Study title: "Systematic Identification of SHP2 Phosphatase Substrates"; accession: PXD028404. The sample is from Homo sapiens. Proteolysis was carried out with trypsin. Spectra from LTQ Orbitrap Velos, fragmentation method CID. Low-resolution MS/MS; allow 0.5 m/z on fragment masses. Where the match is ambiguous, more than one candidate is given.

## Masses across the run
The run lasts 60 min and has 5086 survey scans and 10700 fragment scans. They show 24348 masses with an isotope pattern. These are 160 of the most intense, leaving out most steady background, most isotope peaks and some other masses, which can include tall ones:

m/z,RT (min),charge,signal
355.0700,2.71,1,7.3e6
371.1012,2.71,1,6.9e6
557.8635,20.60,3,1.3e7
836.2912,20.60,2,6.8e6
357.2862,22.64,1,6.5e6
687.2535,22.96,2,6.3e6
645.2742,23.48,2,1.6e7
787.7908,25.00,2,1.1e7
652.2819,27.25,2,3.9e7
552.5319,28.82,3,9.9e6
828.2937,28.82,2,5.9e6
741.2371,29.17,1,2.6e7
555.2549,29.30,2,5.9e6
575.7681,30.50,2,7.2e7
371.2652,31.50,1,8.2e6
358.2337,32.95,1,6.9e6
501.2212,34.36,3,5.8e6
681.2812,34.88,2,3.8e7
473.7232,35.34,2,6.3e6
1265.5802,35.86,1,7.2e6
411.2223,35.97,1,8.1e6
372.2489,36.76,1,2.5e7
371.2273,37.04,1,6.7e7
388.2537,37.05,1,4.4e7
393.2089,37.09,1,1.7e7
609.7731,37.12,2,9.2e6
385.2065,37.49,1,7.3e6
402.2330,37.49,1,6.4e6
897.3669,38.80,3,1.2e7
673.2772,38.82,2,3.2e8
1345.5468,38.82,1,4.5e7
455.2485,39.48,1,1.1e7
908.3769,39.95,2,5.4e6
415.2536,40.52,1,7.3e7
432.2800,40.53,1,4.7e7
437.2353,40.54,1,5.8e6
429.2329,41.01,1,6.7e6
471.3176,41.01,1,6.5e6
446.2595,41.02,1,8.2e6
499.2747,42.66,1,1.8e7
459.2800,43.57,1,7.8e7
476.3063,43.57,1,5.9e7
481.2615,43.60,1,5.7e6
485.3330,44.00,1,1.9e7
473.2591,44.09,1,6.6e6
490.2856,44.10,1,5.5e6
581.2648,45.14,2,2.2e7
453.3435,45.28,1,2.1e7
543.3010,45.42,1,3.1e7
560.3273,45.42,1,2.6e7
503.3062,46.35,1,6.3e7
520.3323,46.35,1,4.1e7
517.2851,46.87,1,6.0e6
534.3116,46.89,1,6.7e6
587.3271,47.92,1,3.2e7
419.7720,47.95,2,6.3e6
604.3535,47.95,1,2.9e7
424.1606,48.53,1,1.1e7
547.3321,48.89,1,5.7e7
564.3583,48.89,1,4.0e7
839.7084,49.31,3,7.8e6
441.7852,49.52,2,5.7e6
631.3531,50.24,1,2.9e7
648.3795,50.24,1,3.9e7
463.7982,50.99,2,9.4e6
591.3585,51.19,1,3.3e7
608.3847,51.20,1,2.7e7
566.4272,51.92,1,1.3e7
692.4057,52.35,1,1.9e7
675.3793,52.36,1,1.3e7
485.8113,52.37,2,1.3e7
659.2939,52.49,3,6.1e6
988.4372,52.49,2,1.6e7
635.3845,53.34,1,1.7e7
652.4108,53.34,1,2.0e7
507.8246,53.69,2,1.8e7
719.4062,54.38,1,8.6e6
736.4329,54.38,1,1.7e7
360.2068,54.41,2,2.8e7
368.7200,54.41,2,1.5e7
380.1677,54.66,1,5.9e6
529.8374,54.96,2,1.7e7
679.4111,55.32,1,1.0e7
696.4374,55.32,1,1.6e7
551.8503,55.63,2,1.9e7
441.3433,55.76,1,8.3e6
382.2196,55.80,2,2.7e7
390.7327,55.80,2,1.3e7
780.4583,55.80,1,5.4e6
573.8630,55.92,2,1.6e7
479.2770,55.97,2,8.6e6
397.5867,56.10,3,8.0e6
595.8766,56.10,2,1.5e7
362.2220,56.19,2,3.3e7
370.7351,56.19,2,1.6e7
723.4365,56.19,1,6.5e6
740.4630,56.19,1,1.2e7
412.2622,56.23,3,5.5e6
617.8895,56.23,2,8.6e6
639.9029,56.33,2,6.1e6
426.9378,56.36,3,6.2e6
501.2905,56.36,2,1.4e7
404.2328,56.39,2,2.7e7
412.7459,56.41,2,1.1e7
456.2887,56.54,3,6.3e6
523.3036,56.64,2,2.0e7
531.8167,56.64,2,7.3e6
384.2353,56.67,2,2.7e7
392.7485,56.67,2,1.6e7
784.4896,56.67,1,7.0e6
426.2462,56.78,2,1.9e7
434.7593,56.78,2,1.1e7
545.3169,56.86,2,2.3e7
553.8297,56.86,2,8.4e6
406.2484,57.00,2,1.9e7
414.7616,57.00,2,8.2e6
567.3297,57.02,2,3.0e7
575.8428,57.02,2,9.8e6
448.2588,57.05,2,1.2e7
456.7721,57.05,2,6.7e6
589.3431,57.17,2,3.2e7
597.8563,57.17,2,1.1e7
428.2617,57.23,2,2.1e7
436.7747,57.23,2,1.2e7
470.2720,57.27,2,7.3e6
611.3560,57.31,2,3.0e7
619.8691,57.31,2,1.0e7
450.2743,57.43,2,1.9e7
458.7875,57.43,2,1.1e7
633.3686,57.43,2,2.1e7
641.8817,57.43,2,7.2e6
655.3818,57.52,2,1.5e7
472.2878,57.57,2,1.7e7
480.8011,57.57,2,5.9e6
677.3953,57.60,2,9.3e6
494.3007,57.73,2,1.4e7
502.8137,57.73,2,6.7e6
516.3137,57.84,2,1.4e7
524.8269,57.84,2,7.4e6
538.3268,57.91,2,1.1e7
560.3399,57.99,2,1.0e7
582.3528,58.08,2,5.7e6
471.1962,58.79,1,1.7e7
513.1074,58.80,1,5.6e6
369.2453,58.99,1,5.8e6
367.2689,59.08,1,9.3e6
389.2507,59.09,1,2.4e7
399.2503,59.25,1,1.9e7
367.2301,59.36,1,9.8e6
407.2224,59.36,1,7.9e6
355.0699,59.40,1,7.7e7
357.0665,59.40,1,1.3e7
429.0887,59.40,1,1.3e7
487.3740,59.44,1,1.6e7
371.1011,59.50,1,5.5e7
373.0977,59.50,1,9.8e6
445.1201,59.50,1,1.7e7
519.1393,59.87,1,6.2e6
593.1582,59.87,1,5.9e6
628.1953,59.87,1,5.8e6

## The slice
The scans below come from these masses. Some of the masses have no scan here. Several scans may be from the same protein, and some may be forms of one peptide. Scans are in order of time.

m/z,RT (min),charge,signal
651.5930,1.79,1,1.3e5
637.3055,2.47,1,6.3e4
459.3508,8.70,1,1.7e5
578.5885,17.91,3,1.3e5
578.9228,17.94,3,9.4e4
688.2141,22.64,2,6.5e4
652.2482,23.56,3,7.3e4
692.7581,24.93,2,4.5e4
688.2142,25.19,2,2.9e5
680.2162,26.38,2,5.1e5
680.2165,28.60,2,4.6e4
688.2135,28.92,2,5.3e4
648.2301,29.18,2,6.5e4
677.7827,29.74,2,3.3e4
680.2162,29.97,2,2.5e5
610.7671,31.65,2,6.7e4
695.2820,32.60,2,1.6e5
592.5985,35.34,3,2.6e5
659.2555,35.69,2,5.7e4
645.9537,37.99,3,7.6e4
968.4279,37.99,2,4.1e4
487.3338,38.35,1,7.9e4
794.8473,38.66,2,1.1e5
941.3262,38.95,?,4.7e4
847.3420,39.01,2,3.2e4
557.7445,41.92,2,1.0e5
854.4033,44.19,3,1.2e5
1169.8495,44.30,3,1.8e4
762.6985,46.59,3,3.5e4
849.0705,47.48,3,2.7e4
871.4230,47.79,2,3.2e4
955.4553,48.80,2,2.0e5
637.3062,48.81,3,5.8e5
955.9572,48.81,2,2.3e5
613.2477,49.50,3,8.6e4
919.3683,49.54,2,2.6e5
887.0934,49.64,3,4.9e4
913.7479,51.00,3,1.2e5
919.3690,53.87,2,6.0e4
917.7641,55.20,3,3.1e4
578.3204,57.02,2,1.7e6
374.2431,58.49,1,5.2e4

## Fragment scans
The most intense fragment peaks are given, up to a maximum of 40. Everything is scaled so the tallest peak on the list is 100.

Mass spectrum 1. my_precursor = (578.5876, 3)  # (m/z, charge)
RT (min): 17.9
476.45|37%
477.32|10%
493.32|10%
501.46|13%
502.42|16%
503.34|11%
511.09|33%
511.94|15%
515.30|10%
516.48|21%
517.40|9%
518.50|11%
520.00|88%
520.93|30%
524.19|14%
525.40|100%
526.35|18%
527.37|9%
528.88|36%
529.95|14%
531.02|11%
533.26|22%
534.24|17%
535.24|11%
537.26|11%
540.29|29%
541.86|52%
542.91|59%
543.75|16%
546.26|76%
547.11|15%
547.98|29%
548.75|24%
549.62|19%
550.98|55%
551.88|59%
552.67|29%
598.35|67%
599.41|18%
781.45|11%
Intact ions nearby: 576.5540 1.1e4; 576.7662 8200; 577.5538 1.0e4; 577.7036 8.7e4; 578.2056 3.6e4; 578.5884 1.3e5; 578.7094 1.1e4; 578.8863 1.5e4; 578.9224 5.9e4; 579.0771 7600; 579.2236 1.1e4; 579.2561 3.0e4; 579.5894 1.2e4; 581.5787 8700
Sequence: RSEPQPEEGS[Phospho]PAGGQK (60%)
Protein: DNA (cytosine-5)-methyltransferase 3A (DNMT3A, Q9Y6K1), if the peptide is right
Peak identities:
781.45,y8
598.35,b5
520.00,y10²⁺ or y11-H3PO4²⁺
540.29,b10-H3PO4²⁺ or y6-NH3
546.26,parent-H3PO4³⁺
599.41,b5 iso1

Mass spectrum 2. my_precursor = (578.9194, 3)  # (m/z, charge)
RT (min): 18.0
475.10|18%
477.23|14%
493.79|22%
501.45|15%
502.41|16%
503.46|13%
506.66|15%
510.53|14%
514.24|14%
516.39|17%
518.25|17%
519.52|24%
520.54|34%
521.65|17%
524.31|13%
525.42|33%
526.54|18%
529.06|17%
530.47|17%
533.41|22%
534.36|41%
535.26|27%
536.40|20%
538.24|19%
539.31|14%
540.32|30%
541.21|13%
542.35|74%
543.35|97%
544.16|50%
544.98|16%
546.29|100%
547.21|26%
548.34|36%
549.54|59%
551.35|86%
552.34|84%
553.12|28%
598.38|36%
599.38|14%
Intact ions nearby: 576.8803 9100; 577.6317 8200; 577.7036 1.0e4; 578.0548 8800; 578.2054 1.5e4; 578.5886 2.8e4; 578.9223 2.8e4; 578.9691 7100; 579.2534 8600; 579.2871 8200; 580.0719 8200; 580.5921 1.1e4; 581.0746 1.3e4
Sequence: not identified

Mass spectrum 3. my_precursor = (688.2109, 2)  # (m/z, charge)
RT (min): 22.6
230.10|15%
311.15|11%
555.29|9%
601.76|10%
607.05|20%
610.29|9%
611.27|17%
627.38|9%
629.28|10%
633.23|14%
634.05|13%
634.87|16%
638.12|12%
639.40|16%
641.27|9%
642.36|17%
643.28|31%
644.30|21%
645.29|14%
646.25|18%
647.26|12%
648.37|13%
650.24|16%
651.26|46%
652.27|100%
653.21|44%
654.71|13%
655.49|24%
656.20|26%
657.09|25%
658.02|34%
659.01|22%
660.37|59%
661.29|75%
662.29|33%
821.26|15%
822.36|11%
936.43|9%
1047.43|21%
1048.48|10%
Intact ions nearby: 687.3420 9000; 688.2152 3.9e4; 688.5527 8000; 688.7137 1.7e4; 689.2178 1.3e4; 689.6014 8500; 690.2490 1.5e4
Sequence: YM[Oxidation]EDSTY[Phospho]Y[Phospho]K (80%)
Protein: Focal adhesion kinase 1 (PTK2, Q05397), if the peptide is right
Peak identities:
633.23,y3
821.26,y5
936.43,y6
607.05,y8²⁺
311.15,b2
555.29,b4
642.36,b5
1047.43,y7-H2O
822.36,y5 iso1
1048.48,y7-H2O iso1

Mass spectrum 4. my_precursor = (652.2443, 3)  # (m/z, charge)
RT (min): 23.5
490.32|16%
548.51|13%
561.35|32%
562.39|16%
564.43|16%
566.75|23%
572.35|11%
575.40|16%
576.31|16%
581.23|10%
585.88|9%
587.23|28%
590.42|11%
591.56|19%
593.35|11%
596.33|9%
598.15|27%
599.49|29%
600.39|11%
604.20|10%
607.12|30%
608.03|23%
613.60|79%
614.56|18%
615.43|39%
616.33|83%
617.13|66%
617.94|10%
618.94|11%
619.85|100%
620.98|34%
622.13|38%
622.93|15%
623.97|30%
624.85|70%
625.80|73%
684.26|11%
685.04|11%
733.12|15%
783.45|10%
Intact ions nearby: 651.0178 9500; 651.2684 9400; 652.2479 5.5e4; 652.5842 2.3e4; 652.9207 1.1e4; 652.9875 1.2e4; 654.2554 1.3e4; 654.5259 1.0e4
Sequence: S[Phospho]KGDSDIS[Phospho]DEEAAQQSK (35%); or SKGDS[Phospho]DIS[Phospho]DEEAAQQSK (35%); or S[Phospho]KGDS[Phospho]DISDEEAAQQSK (5%)
Localization is not certain.
Protein: Zinc finger CCCH domain-containing protein 13 (ZC3H13, Q5T200), if the peptide is right
Peak identities, assuming the first:
490.32,y4
561.35,y5
684.26,b13-H3PO4²⁺
619.85,parent-H3PO4³⁺

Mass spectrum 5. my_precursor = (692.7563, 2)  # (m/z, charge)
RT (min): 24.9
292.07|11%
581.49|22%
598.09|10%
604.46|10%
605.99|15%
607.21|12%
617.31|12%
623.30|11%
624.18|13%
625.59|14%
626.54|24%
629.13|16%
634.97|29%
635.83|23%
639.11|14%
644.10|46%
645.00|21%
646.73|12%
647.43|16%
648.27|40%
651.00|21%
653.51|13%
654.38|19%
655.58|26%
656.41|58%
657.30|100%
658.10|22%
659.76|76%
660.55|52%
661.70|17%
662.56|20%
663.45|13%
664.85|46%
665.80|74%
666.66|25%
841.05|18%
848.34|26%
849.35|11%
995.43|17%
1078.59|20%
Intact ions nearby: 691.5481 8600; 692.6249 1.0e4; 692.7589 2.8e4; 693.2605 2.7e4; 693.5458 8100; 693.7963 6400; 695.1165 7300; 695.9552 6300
Sequence: AHT[Phospho]FSAQS[Phospho]GYR (55%); or AHT[Phospho]FSAQSGY[Phospho]R (30%); or AHTFSAQS[Phospho]GY[Phospho]R (5%)
Localization is not certain.
Protein: Discoidin, CUB and LCCL domain-containing protein 1 (DCBLD1, Q8N8Z6)
Peak identities, assuming the first:
848.34,y7
995.43,y8
657.30,y10²⁺
624.18,b5
1078.59,y9-H3PO4
292.07,b3-H3PO4
644.10,parent-H3PO4²⁺
849.35,y7 iso1

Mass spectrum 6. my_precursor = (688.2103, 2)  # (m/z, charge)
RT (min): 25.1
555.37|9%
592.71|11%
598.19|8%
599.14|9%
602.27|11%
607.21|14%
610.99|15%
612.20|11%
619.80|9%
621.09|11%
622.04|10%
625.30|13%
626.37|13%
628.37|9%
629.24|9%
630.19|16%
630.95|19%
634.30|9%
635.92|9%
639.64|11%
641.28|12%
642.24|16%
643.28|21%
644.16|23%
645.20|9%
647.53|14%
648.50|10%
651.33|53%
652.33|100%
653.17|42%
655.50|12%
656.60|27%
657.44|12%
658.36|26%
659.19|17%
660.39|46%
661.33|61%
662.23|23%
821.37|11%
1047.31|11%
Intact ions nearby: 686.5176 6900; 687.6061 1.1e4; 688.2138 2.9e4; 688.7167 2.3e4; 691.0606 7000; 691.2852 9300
Sequence: YM[Oxidation]EDST[Phospho]Y[Phospho]YK (35%); or YM[Oxidation]EDSTY[Phospho]Y[Phospho]K (20%); or YM[Oxidation]EDST[Phospho]YY[Phospho]K (20%); or YM[Oxidation]EDS[Phospho]TY[Phospho]YK (10%)
Localization is not certain.
Protein: Focal adhesion kinase 1 (PTK2, Q05397), if the peptide is right
Peak identities, assuming the first:
821.37,y5
555.37,b4
642.24,b5
1047.31,y7-H2O

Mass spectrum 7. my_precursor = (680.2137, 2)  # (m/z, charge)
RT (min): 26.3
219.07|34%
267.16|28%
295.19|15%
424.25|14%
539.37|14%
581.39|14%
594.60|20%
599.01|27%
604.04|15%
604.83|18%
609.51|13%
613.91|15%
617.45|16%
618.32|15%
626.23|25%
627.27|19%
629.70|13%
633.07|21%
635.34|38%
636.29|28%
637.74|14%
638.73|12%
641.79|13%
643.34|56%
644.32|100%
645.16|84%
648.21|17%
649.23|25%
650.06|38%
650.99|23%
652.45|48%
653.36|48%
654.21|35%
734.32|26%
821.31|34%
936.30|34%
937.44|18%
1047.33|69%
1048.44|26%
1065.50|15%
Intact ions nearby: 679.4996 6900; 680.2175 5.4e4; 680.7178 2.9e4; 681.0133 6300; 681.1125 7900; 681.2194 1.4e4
Sequence: YMEDSTY[Phospho]Y[Phospho]K (90%)
Protein: Focal adhesion kinase 1 (PTK2, Q05397)
Peak identities:
633.07,y3
734.32,y4
821.31,y5
936.30,y6
295.19,b2
424.25,b3
626.23,b5
267.16,a2
937.44,y6 iso1

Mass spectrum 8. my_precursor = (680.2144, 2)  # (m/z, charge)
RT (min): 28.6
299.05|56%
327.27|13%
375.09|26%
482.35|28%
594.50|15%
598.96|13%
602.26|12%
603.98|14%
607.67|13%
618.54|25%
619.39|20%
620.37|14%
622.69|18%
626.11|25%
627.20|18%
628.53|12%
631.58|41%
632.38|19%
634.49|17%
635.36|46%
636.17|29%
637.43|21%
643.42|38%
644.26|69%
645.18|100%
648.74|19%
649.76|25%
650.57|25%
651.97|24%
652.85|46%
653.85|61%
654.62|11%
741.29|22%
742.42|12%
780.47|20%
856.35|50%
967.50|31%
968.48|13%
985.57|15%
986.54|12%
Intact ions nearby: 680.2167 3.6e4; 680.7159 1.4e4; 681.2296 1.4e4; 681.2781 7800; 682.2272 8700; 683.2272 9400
Sequence: Y[Phospho]MEDST[Phospho]YYK (55%); or Y[Phospho]MEDSTY[Phospho]YK (25%); or Y[Phospho]MEDSTYY[Phospho]K (10%); or Y[Phospho]MEDS[Phospho]TYYK (5%)
Localization is not certain.
Protein: Focal adhesion kinase 1 (PTK2, Q05397)
Peak identities, assuming the first:
741.29,y5
856.35,y6
375.09,b2
643.42,y5-H3PO4
631.58,parent-H3PO4²⁺
742.42,y5 iso1

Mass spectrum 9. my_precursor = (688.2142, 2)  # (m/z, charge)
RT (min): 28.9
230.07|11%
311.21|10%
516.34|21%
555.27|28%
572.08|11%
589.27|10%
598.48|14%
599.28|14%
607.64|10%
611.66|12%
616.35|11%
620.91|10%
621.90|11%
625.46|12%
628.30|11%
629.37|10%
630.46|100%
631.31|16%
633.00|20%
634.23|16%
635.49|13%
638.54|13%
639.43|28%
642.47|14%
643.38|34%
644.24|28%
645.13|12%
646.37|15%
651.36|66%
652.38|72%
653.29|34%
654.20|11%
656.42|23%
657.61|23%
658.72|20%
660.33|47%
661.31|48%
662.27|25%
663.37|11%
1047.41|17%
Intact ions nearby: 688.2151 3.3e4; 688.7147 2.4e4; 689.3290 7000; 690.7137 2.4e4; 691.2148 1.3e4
Sequence: YM[Oxidation]EDSTY[Phospho]Y[Phospho]K (30%); or YM[Oxidation]EDS[Phospho]TY[Phospho]YK (25%); or YM[Oxidation]EDS[Phospho]TYY[Phospho]K (10%); or YM[Oxidation]EDS[Phospho]T[Phospho]YYK (10%)
Localization is not certain.
Protein: Focal adhesion kinase 1 (PTK2, Q05397), if the peptide is right
Peak identities, assuming the first:
633.00,y3
311.21,b2
555.27,b4
642.47,b5
1047.41,y7-H2O

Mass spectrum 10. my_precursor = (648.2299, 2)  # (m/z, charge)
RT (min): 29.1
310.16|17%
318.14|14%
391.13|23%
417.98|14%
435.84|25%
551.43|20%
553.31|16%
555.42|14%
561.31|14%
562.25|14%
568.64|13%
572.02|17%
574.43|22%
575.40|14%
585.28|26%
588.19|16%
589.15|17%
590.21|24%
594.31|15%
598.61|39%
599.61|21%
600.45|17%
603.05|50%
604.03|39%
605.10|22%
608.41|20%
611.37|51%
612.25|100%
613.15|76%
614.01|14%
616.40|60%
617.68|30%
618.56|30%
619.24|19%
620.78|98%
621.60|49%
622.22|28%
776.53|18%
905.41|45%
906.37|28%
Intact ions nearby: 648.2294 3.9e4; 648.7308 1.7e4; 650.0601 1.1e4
Sequence: Y[Phospho]M[Oxidation]EDSTYYK (90%)
Protein: Focal adhesion kinase 1 (PTK2, Q05397)
Peak identities:
310.16,y2
574.43,y4
776.53,y6
905.41,y7
391.13,b2
906.37,y7 iso1

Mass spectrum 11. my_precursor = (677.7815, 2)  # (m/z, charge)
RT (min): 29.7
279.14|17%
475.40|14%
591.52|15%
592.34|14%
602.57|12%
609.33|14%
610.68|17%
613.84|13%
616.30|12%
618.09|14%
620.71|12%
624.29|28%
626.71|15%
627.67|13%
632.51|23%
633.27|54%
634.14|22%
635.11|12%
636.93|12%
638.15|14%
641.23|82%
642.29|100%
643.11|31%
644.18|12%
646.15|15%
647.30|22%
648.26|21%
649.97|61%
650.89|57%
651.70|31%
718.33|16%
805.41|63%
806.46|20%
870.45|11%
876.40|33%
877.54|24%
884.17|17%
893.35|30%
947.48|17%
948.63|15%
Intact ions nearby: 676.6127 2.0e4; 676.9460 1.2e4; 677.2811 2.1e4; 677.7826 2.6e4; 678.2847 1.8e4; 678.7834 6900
Sequence: YDEAASY[Phospho]IQSK (85%)
Protein: Guanine nucleotide-binding protein G(i) subunit alpha-2 (GNAI2, P04899)
Peak identities:
475.40,y4
718.33,y5
805.41,y6
876.40,y7
947.48,y8
279.14,b2
609.33,a6
806.46,y6 iso1

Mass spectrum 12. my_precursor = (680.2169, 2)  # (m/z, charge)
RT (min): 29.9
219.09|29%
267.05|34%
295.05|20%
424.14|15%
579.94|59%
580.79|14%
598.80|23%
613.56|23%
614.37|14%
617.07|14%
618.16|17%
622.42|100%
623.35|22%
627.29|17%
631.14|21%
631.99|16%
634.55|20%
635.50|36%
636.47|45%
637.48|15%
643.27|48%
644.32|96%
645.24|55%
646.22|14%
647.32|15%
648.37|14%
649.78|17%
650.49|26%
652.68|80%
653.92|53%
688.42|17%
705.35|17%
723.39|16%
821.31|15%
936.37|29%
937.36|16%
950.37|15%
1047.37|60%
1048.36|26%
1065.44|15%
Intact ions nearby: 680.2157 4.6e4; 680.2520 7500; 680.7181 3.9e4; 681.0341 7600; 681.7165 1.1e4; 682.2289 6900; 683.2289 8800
Sequence: YMEDS[Phospho]TY[Phospho]YK (45%); or YMEDSTY[Phospho]Y[Phospho]K (15%); or YMEDS[Phospho]TYY[Phospho]K (15%); or YMEDST[Phospho]Y[Phospho]YK (10%)
Localization is not certain.
Protein: Focal adhesion kinase 1 (PTK2, Q05397)
Peak identities, assuming the first:
821.31,y5
936.37,y6
1065.44,y7
598.80,y8²⁺
295.05,b2
424.14,b3
723.39,y5-H3PO4
267.05,a2
631.14,parent-H3PO4²⁺
937.36,y6 iso1

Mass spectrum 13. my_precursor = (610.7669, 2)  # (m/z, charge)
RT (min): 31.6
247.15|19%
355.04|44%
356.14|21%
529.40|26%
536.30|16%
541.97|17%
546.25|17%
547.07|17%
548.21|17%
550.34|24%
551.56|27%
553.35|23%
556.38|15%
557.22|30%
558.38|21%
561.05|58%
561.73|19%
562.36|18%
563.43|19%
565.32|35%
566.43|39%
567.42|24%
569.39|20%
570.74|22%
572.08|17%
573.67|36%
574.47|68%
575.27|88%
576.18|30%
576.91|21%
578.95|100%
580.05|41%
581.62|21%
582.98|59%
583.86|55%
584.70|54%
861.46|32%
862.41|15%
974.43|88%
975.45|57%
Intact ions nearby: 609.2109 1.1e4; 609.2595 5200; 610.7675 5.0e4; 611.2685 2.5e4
Sequence: VM[Oxidation]IY[Phospho]QDEVK (90%)
Protein: Caveolae-associated protein 1 (CAVIN1, Q6NZI2)
Peak identities:
861.46,y6
974.43,y7
247.15,b2
862.41,y6 iso1

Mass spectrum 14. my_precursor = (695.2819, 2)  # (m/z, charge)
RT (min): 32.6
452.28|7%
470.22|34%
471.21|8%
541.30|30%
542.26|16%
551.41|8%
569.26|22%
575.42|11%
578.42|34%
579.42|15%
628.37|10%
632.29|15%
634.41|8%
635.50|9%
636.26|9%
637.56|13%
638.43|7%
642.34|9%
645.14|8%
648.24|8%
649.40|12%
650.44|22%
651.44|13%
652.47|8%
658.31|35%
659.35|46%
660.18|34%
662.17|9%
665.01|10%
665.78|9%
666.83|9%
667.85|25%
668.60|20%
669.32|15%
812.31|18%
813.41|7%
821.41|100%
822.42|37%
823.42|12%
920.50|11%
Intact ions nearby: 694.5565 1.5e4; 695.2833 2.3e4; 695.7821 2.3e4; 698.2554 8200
Sequence: [Gln->pyro-Glu]-QEDGGVY[Phospho]SSSGLK (85%)
Protein: Tyrosine-protein kinase Fer (FER, P16591)
Peak identities:
578.42,y6
821.41,y7
920.50,y8
575.42,y11²⁺
470.22,b5
569.26,b6
812.31,b7
452.28,b5-H2O
551.41,b6-H2O
541.30,a6
471.21,b5 iso1
579.42,y6 iso1
813.41,b7 iso1
822.42,y7 iso1

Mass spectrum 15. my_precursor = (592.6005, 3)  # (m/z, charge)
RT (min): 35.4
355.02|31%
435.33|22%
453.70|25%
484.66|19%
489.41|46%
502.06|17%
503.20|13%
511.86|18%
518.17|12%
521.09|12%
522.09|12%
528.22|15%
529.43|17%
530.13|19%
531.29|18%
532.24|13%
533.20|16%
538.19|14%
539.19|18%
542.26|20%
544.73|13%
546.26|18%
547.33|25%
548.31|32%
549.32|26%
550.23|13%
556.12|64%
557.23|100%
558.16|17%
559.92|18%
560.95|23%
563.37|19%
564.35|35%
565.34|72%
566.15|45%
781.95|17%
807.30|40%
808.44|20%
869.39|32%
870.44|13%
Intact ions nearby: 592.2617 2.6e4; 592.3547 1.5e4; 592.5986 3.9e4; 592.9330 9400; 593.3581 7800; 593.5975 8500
Sequence: VIEDDPEAVY[Phospho]TTTGGK isolated at M+1 (75%)
Protein: Ephrin type-A receptor 7 (EPHA7, Q15375), if the peptide is right
Peak identities:
564.35,y6
807.30,y7
453.70,y8²⁺
489.41,y9²⁺
781.95,y14²⁺
869.39,b8
435.33,b8²⁺
484.66,b9²⁺
546.26,y6-H2O
808.44,y7 iso1
870.44,b8 iso1

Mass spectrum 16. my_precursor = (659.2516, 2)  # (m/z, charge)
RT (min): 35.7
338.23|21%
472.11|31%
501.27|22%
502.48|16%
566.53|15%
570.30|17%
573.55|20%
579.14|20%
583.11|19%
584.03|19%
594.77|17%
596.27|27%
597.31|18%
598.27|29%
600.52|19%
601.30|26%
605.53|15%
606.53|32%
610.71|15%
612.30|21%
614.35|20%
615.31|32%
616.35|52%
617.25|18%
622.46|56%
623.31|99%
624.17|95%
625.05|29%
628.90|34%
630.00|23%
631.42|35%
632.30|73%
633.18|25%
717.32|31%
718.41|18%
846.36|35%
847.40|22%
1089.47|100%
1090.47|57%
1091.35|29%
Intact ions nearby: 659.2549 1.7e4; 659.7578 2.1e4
Sequence: DIY[Phospho]ETDYYR (99%)
Protein: Insulin-like growth factor 1 receptor (IGF1R, P08069) (or a close relative)
Peak identities:
338.23,y2
501.27,y3
616.35,y4
717.32,y5
846.36,y6
1089.47,y7
472.11,b3
601.30,b4
598.27,y4-H2O
617.25,y4 iso1
718.41,y5 iso1
847.40,y6 iso1
1090.47,y7 iso1

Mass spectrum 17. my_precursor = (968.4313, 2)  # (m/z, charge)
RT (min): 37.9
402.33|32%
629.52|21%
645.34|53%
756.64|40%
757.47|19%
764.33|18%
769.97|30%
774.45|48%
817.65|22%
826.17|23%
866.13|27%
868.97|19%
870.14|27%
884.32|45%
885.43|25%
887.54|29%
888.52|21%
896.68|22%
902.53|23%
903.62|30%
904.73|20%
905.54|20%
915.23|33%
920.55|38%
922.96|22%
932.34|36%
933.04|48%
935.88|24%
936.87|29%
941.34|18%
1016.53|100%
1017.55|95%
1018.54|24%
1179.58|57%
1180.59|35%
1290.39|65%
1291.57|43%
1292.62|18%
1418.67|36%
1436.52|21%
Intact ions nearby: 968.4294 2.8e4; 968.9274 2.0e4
Sequence: VADLTEQYNEQY[Phospho]GAVR (98%)
Protein: RNA-binding protein 4 (RBM4, Q9BWF3)
Peak identities:
402.33,y4
645.34,y5
1016.53,y8
1179.58,y9
1436.52,y11
826.17,y13²⁺
629.52,b6
757.47,b7
920.55,b8
902.53,y7 or b8-H2O
1180.59,y9 iso1

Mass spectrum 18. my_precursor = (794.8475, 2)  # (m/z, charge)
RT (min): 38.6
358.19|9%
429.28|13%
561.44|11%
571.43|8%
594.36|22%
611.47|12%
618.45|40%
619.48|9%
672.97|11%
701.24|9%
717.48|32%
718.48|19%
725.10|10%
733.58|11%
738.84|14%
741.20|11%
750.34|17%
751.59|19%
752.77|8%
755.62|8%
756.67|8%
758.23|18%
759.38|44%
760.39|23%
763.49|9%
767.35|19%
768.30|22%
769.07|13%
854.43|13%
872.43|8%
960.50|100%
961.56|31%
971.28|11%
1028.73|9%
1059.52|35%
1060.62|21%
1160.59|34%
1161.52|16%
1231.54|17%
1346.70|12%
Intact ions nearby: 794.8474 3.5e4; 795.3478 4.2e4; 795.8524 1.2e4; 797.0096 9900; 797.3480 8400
Sequence: NQDATVY[Phospho]VGGLDEK (99%)
Protein: Splicing factor 3B subunit 4 (SF3B4, Q15427)
Peak identities:
561.44,y5
618.45,y6
717.48,y7
960.50,y8
1059.52,y9
1160.59,y10
1231.54,y11
1346.70,y12
358.19,b3
429.28,b4
872.43,b7
611.47,b6-H2O
854.43,b7-H2O
619.48,y6 iso1
718.48,y7 iso1
961.56,y8 iso1
1060.62,y9 iso1
1161.52,y10 iso1

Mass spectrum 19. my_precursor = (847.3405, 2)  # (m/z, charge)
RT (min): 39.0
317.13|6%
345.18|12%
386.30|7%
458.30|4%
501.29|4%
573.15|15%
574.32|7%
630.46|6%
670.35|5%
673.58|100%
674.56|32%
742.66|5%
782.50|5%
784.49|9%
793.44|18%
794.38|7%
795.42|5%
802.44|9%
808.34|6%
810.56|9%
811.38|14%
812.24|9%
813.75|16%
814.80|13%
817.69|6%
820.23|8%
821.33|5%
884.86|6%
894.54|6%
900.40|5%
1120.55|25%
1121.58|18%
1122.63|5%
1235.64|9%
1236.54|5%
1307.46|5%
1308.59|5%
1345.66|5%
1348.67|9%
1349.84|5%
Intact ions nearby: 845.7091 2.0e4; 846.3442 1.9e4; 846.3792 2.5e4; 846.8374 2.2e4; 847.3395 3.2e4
Sequence: TY[Phospho]IDPETYEDPNR isolated at M+1 (95%)
Protein: Ephrin type-A receptor 7 (EPHA7, Q15375)
Peak identities:
386.30,y3
501.29,y4
630.46,y5
793.44,y6
894.54,y7
1120.55,y9
1235.64,y10
1348.67,y11
345.18,b2
458.30,b3
573.15,b4
670.35,b5
900.40,b7
1307.46,b10
317.13,a2
574.32,b4 iso1
794.38,y6 iso1
1121.58,y9 iso1
1236.54,y10 iso1
1349.84,y11 iso1

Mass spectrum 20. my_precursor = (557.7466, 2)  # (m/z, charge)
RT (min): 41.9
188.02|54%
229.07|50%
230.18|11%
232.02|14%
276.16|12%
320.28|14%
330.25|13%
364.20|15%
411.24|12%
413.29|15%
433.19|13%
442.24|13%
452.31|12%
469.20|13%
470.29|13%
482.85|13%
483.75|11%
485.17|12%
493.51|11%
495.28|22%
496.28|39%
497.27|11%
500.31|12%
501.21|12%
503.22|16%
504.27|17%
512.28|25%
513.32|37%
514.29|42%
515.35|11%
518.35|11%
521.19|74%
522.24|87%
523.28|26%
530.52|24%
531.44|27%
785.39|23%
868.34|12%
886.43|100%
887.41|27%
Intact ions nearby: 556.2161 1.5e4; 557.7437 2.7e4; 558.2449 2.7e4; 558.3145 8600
Sequence: no reliable match

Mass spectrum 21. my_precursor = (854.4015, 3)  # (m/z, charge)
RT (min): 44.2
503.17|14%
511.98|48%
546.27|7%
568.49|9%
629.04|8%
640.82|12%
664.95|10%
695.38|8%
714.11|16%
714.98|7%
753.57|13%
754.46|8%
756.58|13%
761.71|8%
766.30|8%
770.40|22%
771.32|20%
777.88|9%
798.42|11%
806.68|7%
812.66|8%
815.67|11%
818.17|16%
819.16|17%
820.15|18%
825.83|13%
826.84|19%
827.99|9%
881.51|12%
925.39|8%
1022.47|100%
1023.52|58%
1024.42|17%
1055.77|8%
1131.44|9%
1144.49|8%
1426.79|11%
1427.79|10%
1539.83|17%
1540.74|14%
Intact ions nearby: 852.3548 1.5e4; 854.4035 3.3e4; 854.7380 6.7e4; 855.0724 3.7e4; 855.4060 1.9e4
Sequence: VLAPASTLQSSY[Phospho]QIPTENSM[Oxidation]TAR (65%); or VLAPASTLQS[Phospho]SYQIPTENSM[Oxidation]TAR (15%); or VLAPASTLQSS[Phospho]YQIPTENSM[Oxidation]TAR (10%)
Localization is not certain.
Protein: Desmoglein-2 (DSG2, Q14126)
Peak identities, assuming the first:
695.38,y6
925.39,y8
1022.47,y9
511.98,y9²⁺
568.49,y10²⁺
753.57,b8
881.51,b9
1426.79,b13
714.11,b13²⁺
1539.83,b14
770.40,b14²⁺
819.16,b15²⁺
806.68,y7-H2O
761.71,b14-H2O²⁺
754.46,b8 iso1
1023.52,y9 iso1
1427.79,b13 iso1
1540.74,b14 iso1

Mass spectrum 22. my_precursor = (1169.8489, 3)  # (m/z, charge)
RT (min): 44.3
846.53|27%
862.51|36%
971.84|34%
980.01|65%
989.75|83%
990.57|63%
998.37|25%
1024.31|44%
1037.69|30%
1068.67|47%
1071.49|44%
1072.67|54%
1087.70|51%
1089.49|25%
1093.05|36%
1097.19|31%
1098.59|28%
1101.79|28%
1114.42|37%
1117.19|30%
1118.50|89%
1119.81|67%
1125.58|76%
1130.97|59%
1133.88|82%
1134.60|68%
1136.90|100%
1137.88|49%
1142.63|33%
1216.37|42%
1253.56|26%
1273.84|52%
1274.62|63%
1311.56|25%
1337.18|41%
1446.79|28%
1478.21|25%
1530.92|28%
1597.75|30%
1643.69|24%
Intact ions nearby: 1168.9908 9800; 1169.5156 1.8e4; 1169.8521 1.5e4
Sequence: VEEAS[Phospho]PPAVQQPTDPAS[Phospho]PTVATTPEPVGSDAGDK isolated at M+2 (40%); or VEEAS[Phospho]PPAVQQPTDPASPT[Phospho]VATTPEPVGSDAGDK isolated at M+2 (5%); or VEEAS[Phospho]PPAVQQPT[Phospho]DPASPTVATTPEPVGSDAGDK isolated at M+2 (5%)
Localization is not certain.
Protein: DNA (cytosine-5)-methyltransferase 3A (DNMT3A, Q9Y6K1), if the peptide is right
Peak identities, assuming the first:
1071.49,y11
1097.19,y22²⁺
1273.84,y25²⁺
1216.37,b11
1117.19,b21²⁺
1446.79,y29-H2O²⁺
862.51,b9-H3PO4
1072.67,b20-H2O²⁺
1118.50,b11-H3PO4 or b22-H3PO4²⁺
1136.90,parent-H3PO4³⁺

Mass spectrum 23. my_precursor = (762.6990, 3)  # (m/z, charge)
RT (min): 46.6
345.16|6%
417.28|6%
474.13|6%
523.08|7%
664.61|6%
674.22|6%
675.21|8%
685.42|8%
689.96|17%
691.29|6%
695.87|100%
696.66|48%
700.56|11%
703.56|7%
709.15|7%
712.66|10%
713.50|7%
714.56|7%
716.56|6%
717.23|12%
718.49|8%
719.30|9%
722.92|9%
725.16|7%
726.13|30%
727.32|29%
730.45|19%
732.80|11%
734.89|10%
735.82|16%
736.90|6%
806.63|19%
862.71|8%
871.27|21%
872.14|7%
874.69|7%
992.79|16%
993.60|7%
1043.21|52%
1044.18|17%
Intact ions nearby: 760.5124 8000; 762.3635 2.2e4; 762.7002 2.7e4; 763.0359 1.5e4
Sequence: TVTY[Phospho]EDPQAVGGLASALDNRK isolated at M+1 (70%); or TVT[Phospho]YEDPQAVGGLASALDNRK isolated at M+1 (15%)
Localization is not certain.
Protein: TOM1-like protein 2 (TOM1L2, Q6ZVM7)
Peak identities, assuming the first:
417.28,y3
716.56,y6
523.08,y10²⁺
700.56,y14²⁺
806.63,y16²⁺
871.27,y17²⁺
992.79,y18²⁺
1043.21,y19²⁺
695.87,y19³⁺
674.22,b5
732.80,b14-H2O²⁺

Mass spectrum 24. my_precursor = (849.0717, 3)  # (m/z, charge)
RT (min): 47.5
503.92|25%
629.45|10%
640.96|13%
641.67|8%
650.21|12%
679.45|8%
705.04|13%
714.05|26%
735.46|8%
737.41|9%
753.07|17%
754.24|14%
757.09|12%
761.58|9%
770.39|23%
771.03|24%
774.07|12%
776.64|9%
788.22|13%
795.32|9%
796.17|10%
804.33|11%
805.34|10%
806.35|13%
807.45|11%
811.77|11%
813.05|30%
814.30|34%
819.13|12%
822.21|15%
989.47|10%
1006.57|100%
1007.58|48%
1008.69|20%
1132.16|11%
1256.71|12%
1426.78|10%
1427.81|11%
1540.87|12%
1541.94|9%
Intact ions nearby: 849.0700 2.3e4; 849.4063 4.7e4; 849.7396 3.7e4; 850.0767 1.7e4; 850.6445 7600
Sequence: VLAPASTLQSSY[Phospho]QIPTENSMTAR (35%); or VLAPASTLQS[Phospho]SYQIPTENSMTAR (10%); or VLAPASTLQSS[Phospho]YQIPTENSMTAR (5%); or VLAPAS[Phospho]TLQSSYQIPTENSMTAR (5%)
Localization is not certain.
Protein: Desmoglein-2 (DSG2, Q14126), if the peptide is right
Peak identities, assuming the first:
679.45,y6
1006.57,y9
503.92,y9²⁺
650.21,b12²⁺
1426.78,b13
714.05,b13²⁺
770.39,b14²⁺
819.13,b15²⁺
989.47,y9-NH3
735.46,b8-H2O
640.96,b12-H2O²⁺
705.04,b13-H2O²⁺
761.58,b14-H2O²⁺
1007.58,y9 iso1
1427.81,b13 iso1

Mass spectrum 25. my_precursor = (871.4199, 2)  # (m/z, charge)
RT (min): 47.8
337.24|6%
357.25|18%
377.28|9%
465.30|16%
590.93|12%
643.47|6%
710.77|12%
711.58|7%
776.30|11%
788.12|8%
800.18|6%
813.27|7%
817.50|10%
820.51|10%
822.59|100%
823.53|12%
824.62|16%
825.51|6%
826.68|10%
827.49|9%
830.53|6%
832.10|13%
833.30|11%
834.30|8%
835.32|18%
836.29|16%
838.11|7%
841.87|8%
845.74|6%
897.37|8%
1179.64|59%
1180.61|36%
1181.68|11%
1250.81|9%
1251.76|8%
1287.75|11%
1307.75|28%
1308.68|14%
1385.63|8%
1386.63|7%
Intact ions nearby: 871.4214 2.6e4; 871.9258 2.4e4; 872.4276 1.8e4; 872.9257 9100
Sequence: S[Phospho]PGLGAPEEPQEIPLK (90%)
Protein: Sal-like protein 3 (SALL3, Q9BXA9)
Peak identities:
357.25,y3
824.62,y7
1179.64,y10
1250.81,y11
1307.75,y12
788.12,y15²⁺
1385.63,b13
337.24,b4-H3PO4
465.30,b6-H3PO4
820.51,b9-H3PO4
1287.75,b13-H3PO4
822.59,parent-H3PO4²⁺
825.51,y7 iso1
1180.61,y10 iso1
1251.76,y11 iso1
1308.68,y12 iso1
1386.63,b13 iso1

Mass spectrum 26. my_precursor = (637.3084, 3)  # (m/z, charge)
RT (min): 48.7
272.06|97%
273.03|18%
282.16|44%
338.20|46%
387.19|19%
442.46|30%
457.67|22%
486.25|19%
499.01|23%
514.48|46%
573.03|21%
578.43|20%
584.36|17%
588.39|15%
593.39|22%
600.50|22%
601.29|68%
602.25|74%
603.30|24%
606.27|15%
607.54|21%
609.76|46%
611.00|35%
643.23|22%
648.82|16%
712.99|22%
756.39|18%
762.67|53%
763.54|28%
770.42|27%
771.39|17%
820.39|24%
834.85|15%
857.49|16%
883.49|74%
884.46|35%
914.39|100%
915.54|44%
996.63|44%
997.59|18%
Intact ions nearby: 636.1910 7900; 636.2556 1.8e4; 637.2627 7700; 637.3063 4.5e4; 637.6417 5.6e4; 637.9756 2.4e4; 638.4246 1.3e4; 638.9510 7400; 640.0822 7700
Sequence: LQAEAQELLGY[Phospho]QVDPR (99%)
Protein: Large ribosomal subunit protein mL64 (GADD45GIP1, Q8TAE8)
Peak identities:
272.06,y2
387.19,y3
486.25,y4
857.49,y6
914.39,y7
457.67,y7²⁺
514.48,y8²⁺
834.85,y14²⁺
770.42,b7
883.49,b8
442.46,b8²⁺
996.63,b9
499.01,b9²⁺
648.82,b11²⁺
712.99,b12²⁺
762.67,b13²⁺
771.39,b7 iso1
884.46,b8 iso1
915.54,y7 iso1
997.59,b9 iso1

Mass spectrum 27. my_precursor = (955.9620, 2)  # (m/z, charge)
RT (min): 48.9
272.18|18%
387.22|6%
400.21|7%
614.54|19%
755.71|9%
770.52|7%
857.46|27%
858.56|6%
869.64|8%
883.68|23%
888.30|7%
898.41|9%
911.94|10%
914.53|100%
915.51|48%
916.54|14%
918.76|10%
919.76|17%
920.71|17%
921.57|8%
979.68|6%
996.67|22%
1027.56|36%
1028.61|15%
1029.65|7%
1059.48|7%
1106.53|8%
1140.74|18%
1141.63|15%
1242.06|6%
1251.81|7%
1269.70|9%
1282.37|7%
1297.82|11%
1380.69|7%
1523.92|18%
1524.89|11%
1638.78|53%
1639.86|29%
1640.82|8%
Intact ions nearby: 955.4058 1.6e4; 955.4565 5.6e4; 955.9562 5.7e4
Sequence: LQAEAQELLGY[Phospho]QVDPR isolated at M+1 (99%)
Protein: Large ribosomal subunit protein mL64 (GADD45GIP1, Q8TAE8)
Peak identities:
272.18,y2
387.22,y3
614.54,y5
857.46,y6
914.53,y7
1027.56,y8
1140.74,y9
1269.70,y10
770.52,b7
883.68,b8
996.67,b9
1523.92,b13
1638.78,b14
1251.81,y10-H2O
1380.69,y11-NH3
979.68,b9-NH3
858.56,y6 iso1
915.51,y7 iso1
1028.61,y8 iso1
1141.63,y9 iso1
1524.89,b13 iso1
1639.86,b14 iso1

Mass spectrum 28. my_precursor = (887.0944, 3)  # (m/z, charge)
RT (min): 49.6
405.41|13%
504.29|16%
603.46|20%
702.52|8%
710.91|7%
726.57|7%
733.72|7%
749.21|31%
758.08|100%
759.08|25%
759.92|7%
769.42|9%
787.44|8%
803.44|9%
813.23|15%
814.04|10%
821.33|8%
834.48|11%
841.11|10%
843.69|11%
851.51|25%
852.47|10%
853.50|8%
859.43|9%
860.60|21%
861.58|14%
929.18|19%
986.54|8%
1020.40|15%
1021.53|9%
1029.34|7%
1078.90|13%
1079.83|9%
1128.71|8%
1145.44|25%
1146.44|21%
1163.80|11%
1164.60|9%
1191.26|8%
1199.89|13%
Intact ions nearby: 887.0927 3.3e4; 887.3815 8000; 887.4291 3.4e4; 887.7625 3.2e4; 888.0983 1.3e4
Sequence: VYAPASTLVDQPY[Phospho]ANEGTVVVTER (90%)
Protein: Desmoglein-2 (DSG2, Q14126)
Peak identities:
405.41,y3
504.29,y4
603.46,y5
702.52,y6
860.60,y8
758.08,y13²⁺
1163.80,y21²⁺
1029.34,b19²⁺
1078.90,b20²⁺
749.21,y13-H2O²⁺
803.44,b8 or y7
929.18,y16²⁺ or b17²⁺
861.58,y8 iso1

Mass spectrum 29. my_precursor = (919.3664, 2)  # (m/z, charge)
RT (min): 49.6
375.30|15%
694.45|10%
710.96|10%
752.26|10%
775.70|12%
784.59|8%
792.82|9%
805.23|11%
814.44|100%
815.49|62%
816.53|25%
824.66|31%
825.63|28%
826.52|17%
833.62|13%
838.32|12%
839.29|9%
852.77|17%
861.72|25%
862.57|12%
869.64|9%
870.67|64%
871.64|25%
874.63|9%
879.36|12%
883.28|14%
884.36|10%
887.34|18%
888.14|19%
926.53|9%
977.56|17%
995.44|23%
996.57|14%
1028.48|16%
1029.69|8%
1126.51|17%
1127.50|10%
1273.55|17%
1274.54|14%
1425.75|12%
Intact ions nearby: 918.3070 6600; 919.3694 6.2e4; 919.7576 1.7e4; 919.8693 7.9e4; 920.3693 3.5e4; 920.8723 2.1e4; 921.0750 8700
Sequence: TAGTSFM[Oxidation]MT[Phospho]PY[Phospho]VVTR (99%)
Protein: Mitogen-activated protein kinase 8 (MAPK8, P45983) (or a close relative)
Peak identities:
375.30,y3
814.44,y6
995.44,y7
1126.51,y8
1273.55,y9
710.96,y10²⁺
833.62,y13²⁺
1028.48,y8-H3PO4
784.59,y13-H3PO4²⁺
824.66,y13-H2O²⁺
926.53,b9-H3PO4
870.67,parent-H3PO4²⁺
815.49,y6 iso1
996.57,y7 iso1
1127.50,y8 iso1
1274.54,y9 iso1

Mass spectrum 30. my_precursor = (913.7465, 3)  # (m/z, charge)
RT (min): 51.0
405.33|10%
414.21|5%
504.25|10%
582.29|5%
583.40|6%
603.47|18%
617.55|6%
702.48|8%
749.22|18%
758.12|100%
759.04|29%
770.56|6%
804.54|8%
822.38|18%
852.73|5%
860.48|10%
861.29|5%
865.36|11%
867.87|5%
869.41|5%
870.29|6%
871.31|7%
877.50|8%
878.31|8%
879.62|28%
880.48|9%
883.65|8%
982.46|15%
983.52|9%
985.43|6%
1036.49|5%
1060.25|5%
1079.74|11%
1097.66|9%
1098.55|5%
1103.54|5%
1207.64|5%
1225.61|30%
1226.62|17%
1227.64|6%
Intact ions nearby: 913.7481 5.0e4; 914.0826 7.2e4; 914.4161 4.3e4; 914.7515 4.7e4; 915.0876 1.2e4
Against scan 28, the neutral mass is about 79.96 Da heavier. Recurring here: scan 28's y3, y4, y5, y6, y8 and y13²⁺.
Sequence: VY[Phospho]APASTLVDQPY[Phospho]ANEGTVVVTER (98%)
Protein: Desmoglein-2 (DSG2, Q14126)
Peak identities:
405.33,y3
504.25,y4
603.47,y5
702.48,y6
860.48,y8
1103.54,y10
758.12,y13²⁺
879.62,y15²⁺
985.43,y17²⁺
1079.74,y19²⁺
414.21,b3
582.29,b5
770.56,b7
883.65,b8
982.46,b9
1097.66,b10
1225.61,b11
865.36,b8-H2O
1207.64,b11-H2O
1060.25,b19-H2O²⁺
861.29,y8 iso1
983.52,b9 iso1
1098.55,b10 iso1
1226.62,b11 iso1

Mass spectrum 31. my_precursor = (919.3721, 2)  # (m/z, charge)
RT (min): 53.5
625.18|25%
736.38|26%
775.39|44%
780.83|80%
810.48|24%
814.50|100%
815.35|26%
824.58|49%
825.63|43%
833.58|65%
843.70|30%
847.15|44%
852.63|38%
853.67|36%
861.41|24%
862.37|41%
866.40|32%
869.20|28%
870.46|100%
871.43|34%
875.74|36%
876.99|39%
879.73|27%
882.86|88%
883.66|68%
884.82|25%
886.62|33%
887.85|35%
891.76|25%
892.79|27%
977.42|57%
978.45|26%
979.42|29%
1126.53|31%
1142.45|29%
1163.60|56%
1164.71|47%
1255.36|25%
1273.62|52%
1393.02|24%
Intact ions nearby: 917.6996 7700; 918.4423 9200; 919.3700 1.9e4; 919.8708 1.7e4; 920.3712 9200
Same precursor as scan 29, but 4 min later. A modification may sit on another residue here, which would move the fragments between the two sites. The peaks in common include that scan's y6, y9 and y13²⁺.
Sequence: TAGTSFMM[Oxidation]T[Phospho]PY[Phospho]VVTR (65%); or TAGTSFM[Oxidation]MT[Phospho]PY[Phospho]VVTR (20%)
Localization is not certain.
Protein: Mitogen-activated protein kinase 8 (MAPK8, P45983) (or a close relative)
Peak identities, assuming the first:
814.50,y6
1142.45,y8
1273.62,y9
833.58,y13²⁺
869.20,y14²⁺
870.46,parent-H3PO4²⁺
815.35,y6 iso1

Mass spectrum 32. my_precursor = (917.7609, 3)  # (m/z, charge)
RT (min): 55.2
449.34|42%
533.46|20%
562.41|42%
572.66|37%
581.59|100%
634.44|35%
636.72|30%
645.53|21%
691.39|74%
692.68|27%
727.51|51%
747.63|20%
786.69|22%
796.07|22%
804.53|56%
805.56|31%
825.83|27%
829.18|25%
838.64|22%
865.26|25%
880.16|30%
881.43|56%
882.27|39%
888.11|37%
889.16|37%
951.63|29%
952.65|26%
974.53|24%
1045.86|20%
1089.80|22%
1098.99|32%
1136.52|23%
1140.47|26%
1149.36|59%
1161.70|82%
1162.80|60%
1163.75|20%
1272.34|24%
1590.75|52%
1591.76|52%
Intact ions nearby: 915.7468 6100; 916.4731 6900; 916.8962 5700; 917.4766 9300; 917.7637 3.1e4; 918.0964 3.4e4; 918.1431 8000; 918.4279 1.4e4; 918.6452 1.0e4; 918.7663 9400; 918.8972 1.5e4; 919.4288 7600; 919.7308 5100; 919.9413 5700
Sequence: LDLITSDM[Oxidation]ADY[Phospho]QQPLM[Oxidation]IGTGTVTR (85%)
Protein: Discoidin, CUB and LCCL domain-containing protein 1 (DCBLD1, Q8N8Z6)
Peak identities:
533.46,y5
634.44,y6
691.39,y7
804.53,y8
951.63,y9
1161.70,y11
581.59,y11²⁺
645.53,y12²⁺
1149.36,y20²⁺
1590.75,b13
796.07,b13²⁺
974.53,b16²⁺
805.56,y8 iso1
1162.80,y11 iso1
1591.76,b13 iso1

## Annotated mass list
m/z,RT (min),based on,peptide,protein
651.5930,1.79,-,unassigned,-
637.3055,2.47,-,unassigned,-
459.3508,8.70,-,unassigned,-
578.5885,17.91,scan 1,RSEPQPEEGS[Phospho]PAGGQK (uncertain),"DNMT3A, if the peptide is right"
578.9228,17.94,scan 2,unassigned,-
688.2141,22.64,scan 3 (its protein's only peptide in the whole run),YM[Oxidation]EDSTY[Phospho]Y[Phospho]K (uncertain),"PTK2, if the peptide is right (rests on one peptide)"
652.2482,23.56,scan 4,S[Phospho]KGDSDIS[Phospho]DEEAAQQSK (only a guess),"ZC3H13, if the peptide is right"
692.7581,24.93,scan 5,AHT[Phospho]FSAQS[Phospho]GYR (site uncertain),DCBLD1
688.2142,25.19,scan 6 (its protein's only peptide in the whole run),YM[Oxidation]EDST[Phospho]Y[Phospho]YK (only a guess),"PTK2, if the peptide is right (rests on one peptide)"
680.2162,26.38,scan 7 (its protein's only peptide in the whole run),YMEDSTY[Phospho]Y[Phospho]K,PTK2 (rests on one peptide)
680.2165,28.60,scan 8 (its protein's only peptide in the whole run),Y[Phospho]MEDST[Phospho]YYK (site uncertain),PTK2 (rests on one peptide)
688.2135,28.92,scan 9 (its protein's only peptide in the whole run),YM[Oxidation]EDSTY[Phospho]Y[Phospho]K (only a guess),"PTK2, if the peptide is right (rests on one peptide)"
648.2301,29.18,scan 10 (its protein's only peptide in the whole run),Y[Phospho]M[Oxidation]EDSTYYK,PTK2 (rests on one peptide)
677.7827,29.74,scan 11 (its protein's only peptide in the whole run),YDEAASY[Phospho]IQSK,GNAI2 (rests on one peptide)
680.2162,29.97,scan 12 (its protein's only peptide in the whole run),YMEDS[Phospho]TY[Phospho]YK (site uncertain),PTK2 (rests on one peptide)
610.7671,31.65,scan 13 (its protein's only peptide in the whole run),VM[Oxidation]IY[Phospho]QDEVK,CAVIN1 (rests on one peptide)
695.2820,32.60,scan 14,[Gln->pyro-Glu]-QEDGGVY[Phospho]SSSGLK,FER
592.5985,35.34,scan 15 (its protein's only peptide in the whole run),VIEDDPEAVY[Phospho]TTTGGK isolated at M+1 (uncertain),"EPHA7, if the peptide is right (rests on one peptide)"
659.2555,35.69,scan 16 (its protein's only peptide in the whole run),DIY[Phospho]ETDYYR,IGF1R (or a close relative) (rests on one peptide)
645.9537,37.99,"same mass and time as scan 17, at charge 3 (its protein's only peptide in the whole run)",VADLTEQYNEQY[Phospho]GAVR,RBM4 (rests on one peptide)
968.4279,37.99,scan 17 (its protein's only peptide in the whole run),VADLTEQYNEQY[Phospho]GAVR,RBM4 (rests on one peptide)
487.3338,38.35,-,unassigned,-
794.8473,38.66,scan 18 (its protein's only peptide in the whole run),NQDATVY[Phospho]VGGLDEK,SF3B4 (rests on one peptide)
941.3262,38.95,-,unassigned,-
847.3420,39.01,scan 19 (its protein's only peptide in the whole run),TY[Phospho]IDPETYEDPNR isolated at M+1,EPHA7 (rests on one peptide)
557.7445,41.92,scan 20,unassigned,-
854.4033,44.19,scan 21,VLAPASTLQSSY[Phospho]QIPTENSM[Oxidation]TAR (site uncertain),DSG2
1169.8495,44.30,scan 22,VEEAS[Phospho]PPAVQQPTDPAS[Phospho]PTVATTPEPVGSDAGDK isolated at M+2 (only a guess),"DNMT3A, if the peptide is right"
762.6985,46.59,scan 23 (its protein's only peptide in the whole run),TVTY[Phospho]EDPQAVGGLASALDNRK isolated at M+1 (site uncertain),TOM1L2 (rests on one peptide)
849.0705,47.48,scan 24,VLAPASTLQSSY[Phospho]QIPTENSMTAR (only a guess),"DSG2, if the peptide is right"
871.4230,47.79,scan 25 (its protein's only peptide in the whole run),S[Phospho]PGLGAPEEPQEIPLK,SALL3 (rests on one peptide)
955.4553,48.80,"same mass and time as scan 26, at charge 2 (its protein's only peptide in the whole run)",LQAEAQELLGY[Phospho]QVDPR,GADD45GIP1 (rests on one peptide)
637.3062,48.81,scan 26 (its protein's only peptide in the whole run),LQAEAQELLGY[Phospho]QVDPR,GADD45GIP1 (rests on one peptide)
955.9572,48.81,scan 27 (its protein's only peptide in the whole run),LQAEAQELLGY[Phospho]QVDPR isolated at M+1,GADD45GIP1 (rests on one peptide)
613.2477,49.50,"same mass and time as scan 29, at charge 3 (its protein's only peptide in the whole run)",TAGTSFM[Oxidation]MT[Phospho]PY[Phospho]VVTR,MAPK8 (or a close relative) (rests on one peptide)
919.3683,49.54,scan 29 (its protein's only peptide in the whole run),TAGTSFM[Oxidation]MT[Phospho]PY[Phospho]VVTR,MAPK8 (or a close relative) (rests on one peptide)
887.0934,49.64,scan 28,VYAPASTLVDQPY[Phospho]ANEGTVVVTER,DSG2
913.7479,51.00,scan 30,VY[Phospho]APASTLVDQPY[Phospho]ANEGTVVVTER,DSG2
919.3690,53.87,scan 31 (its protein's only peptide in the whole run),TAGTSFMM[Oxidation]T[Phospho]PY[Phospho]VVTR (site uncertain),MAPK8 (or a close relative) (rests on one peptide)
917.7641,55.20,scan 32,LDLITSDM[Oxidation]ADY[Phospho]QQPLM[Oxidation]IGTGTVTR,DCBLD1
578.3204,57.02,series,"likely a PEG-type polymer or detergent, in a series with steps of C2H4O",-
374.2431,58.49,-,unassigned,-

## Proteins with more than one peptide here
- Scans 5 and 32: 2 peptides of Discoidin, CUB and LCCL domain-containing protein 1 (DCBLD1, Q8N8Z6). These scans cover residues 530-553 and 612-622 of its 715 residues.
- Scans 21, 28 and 30: 2 peptides of Desmoglein-2 (DSG2, Q14126). These scans cover residues 967-990 and 1050-1072 of its 1118 residues. Scan 24 may belong here too.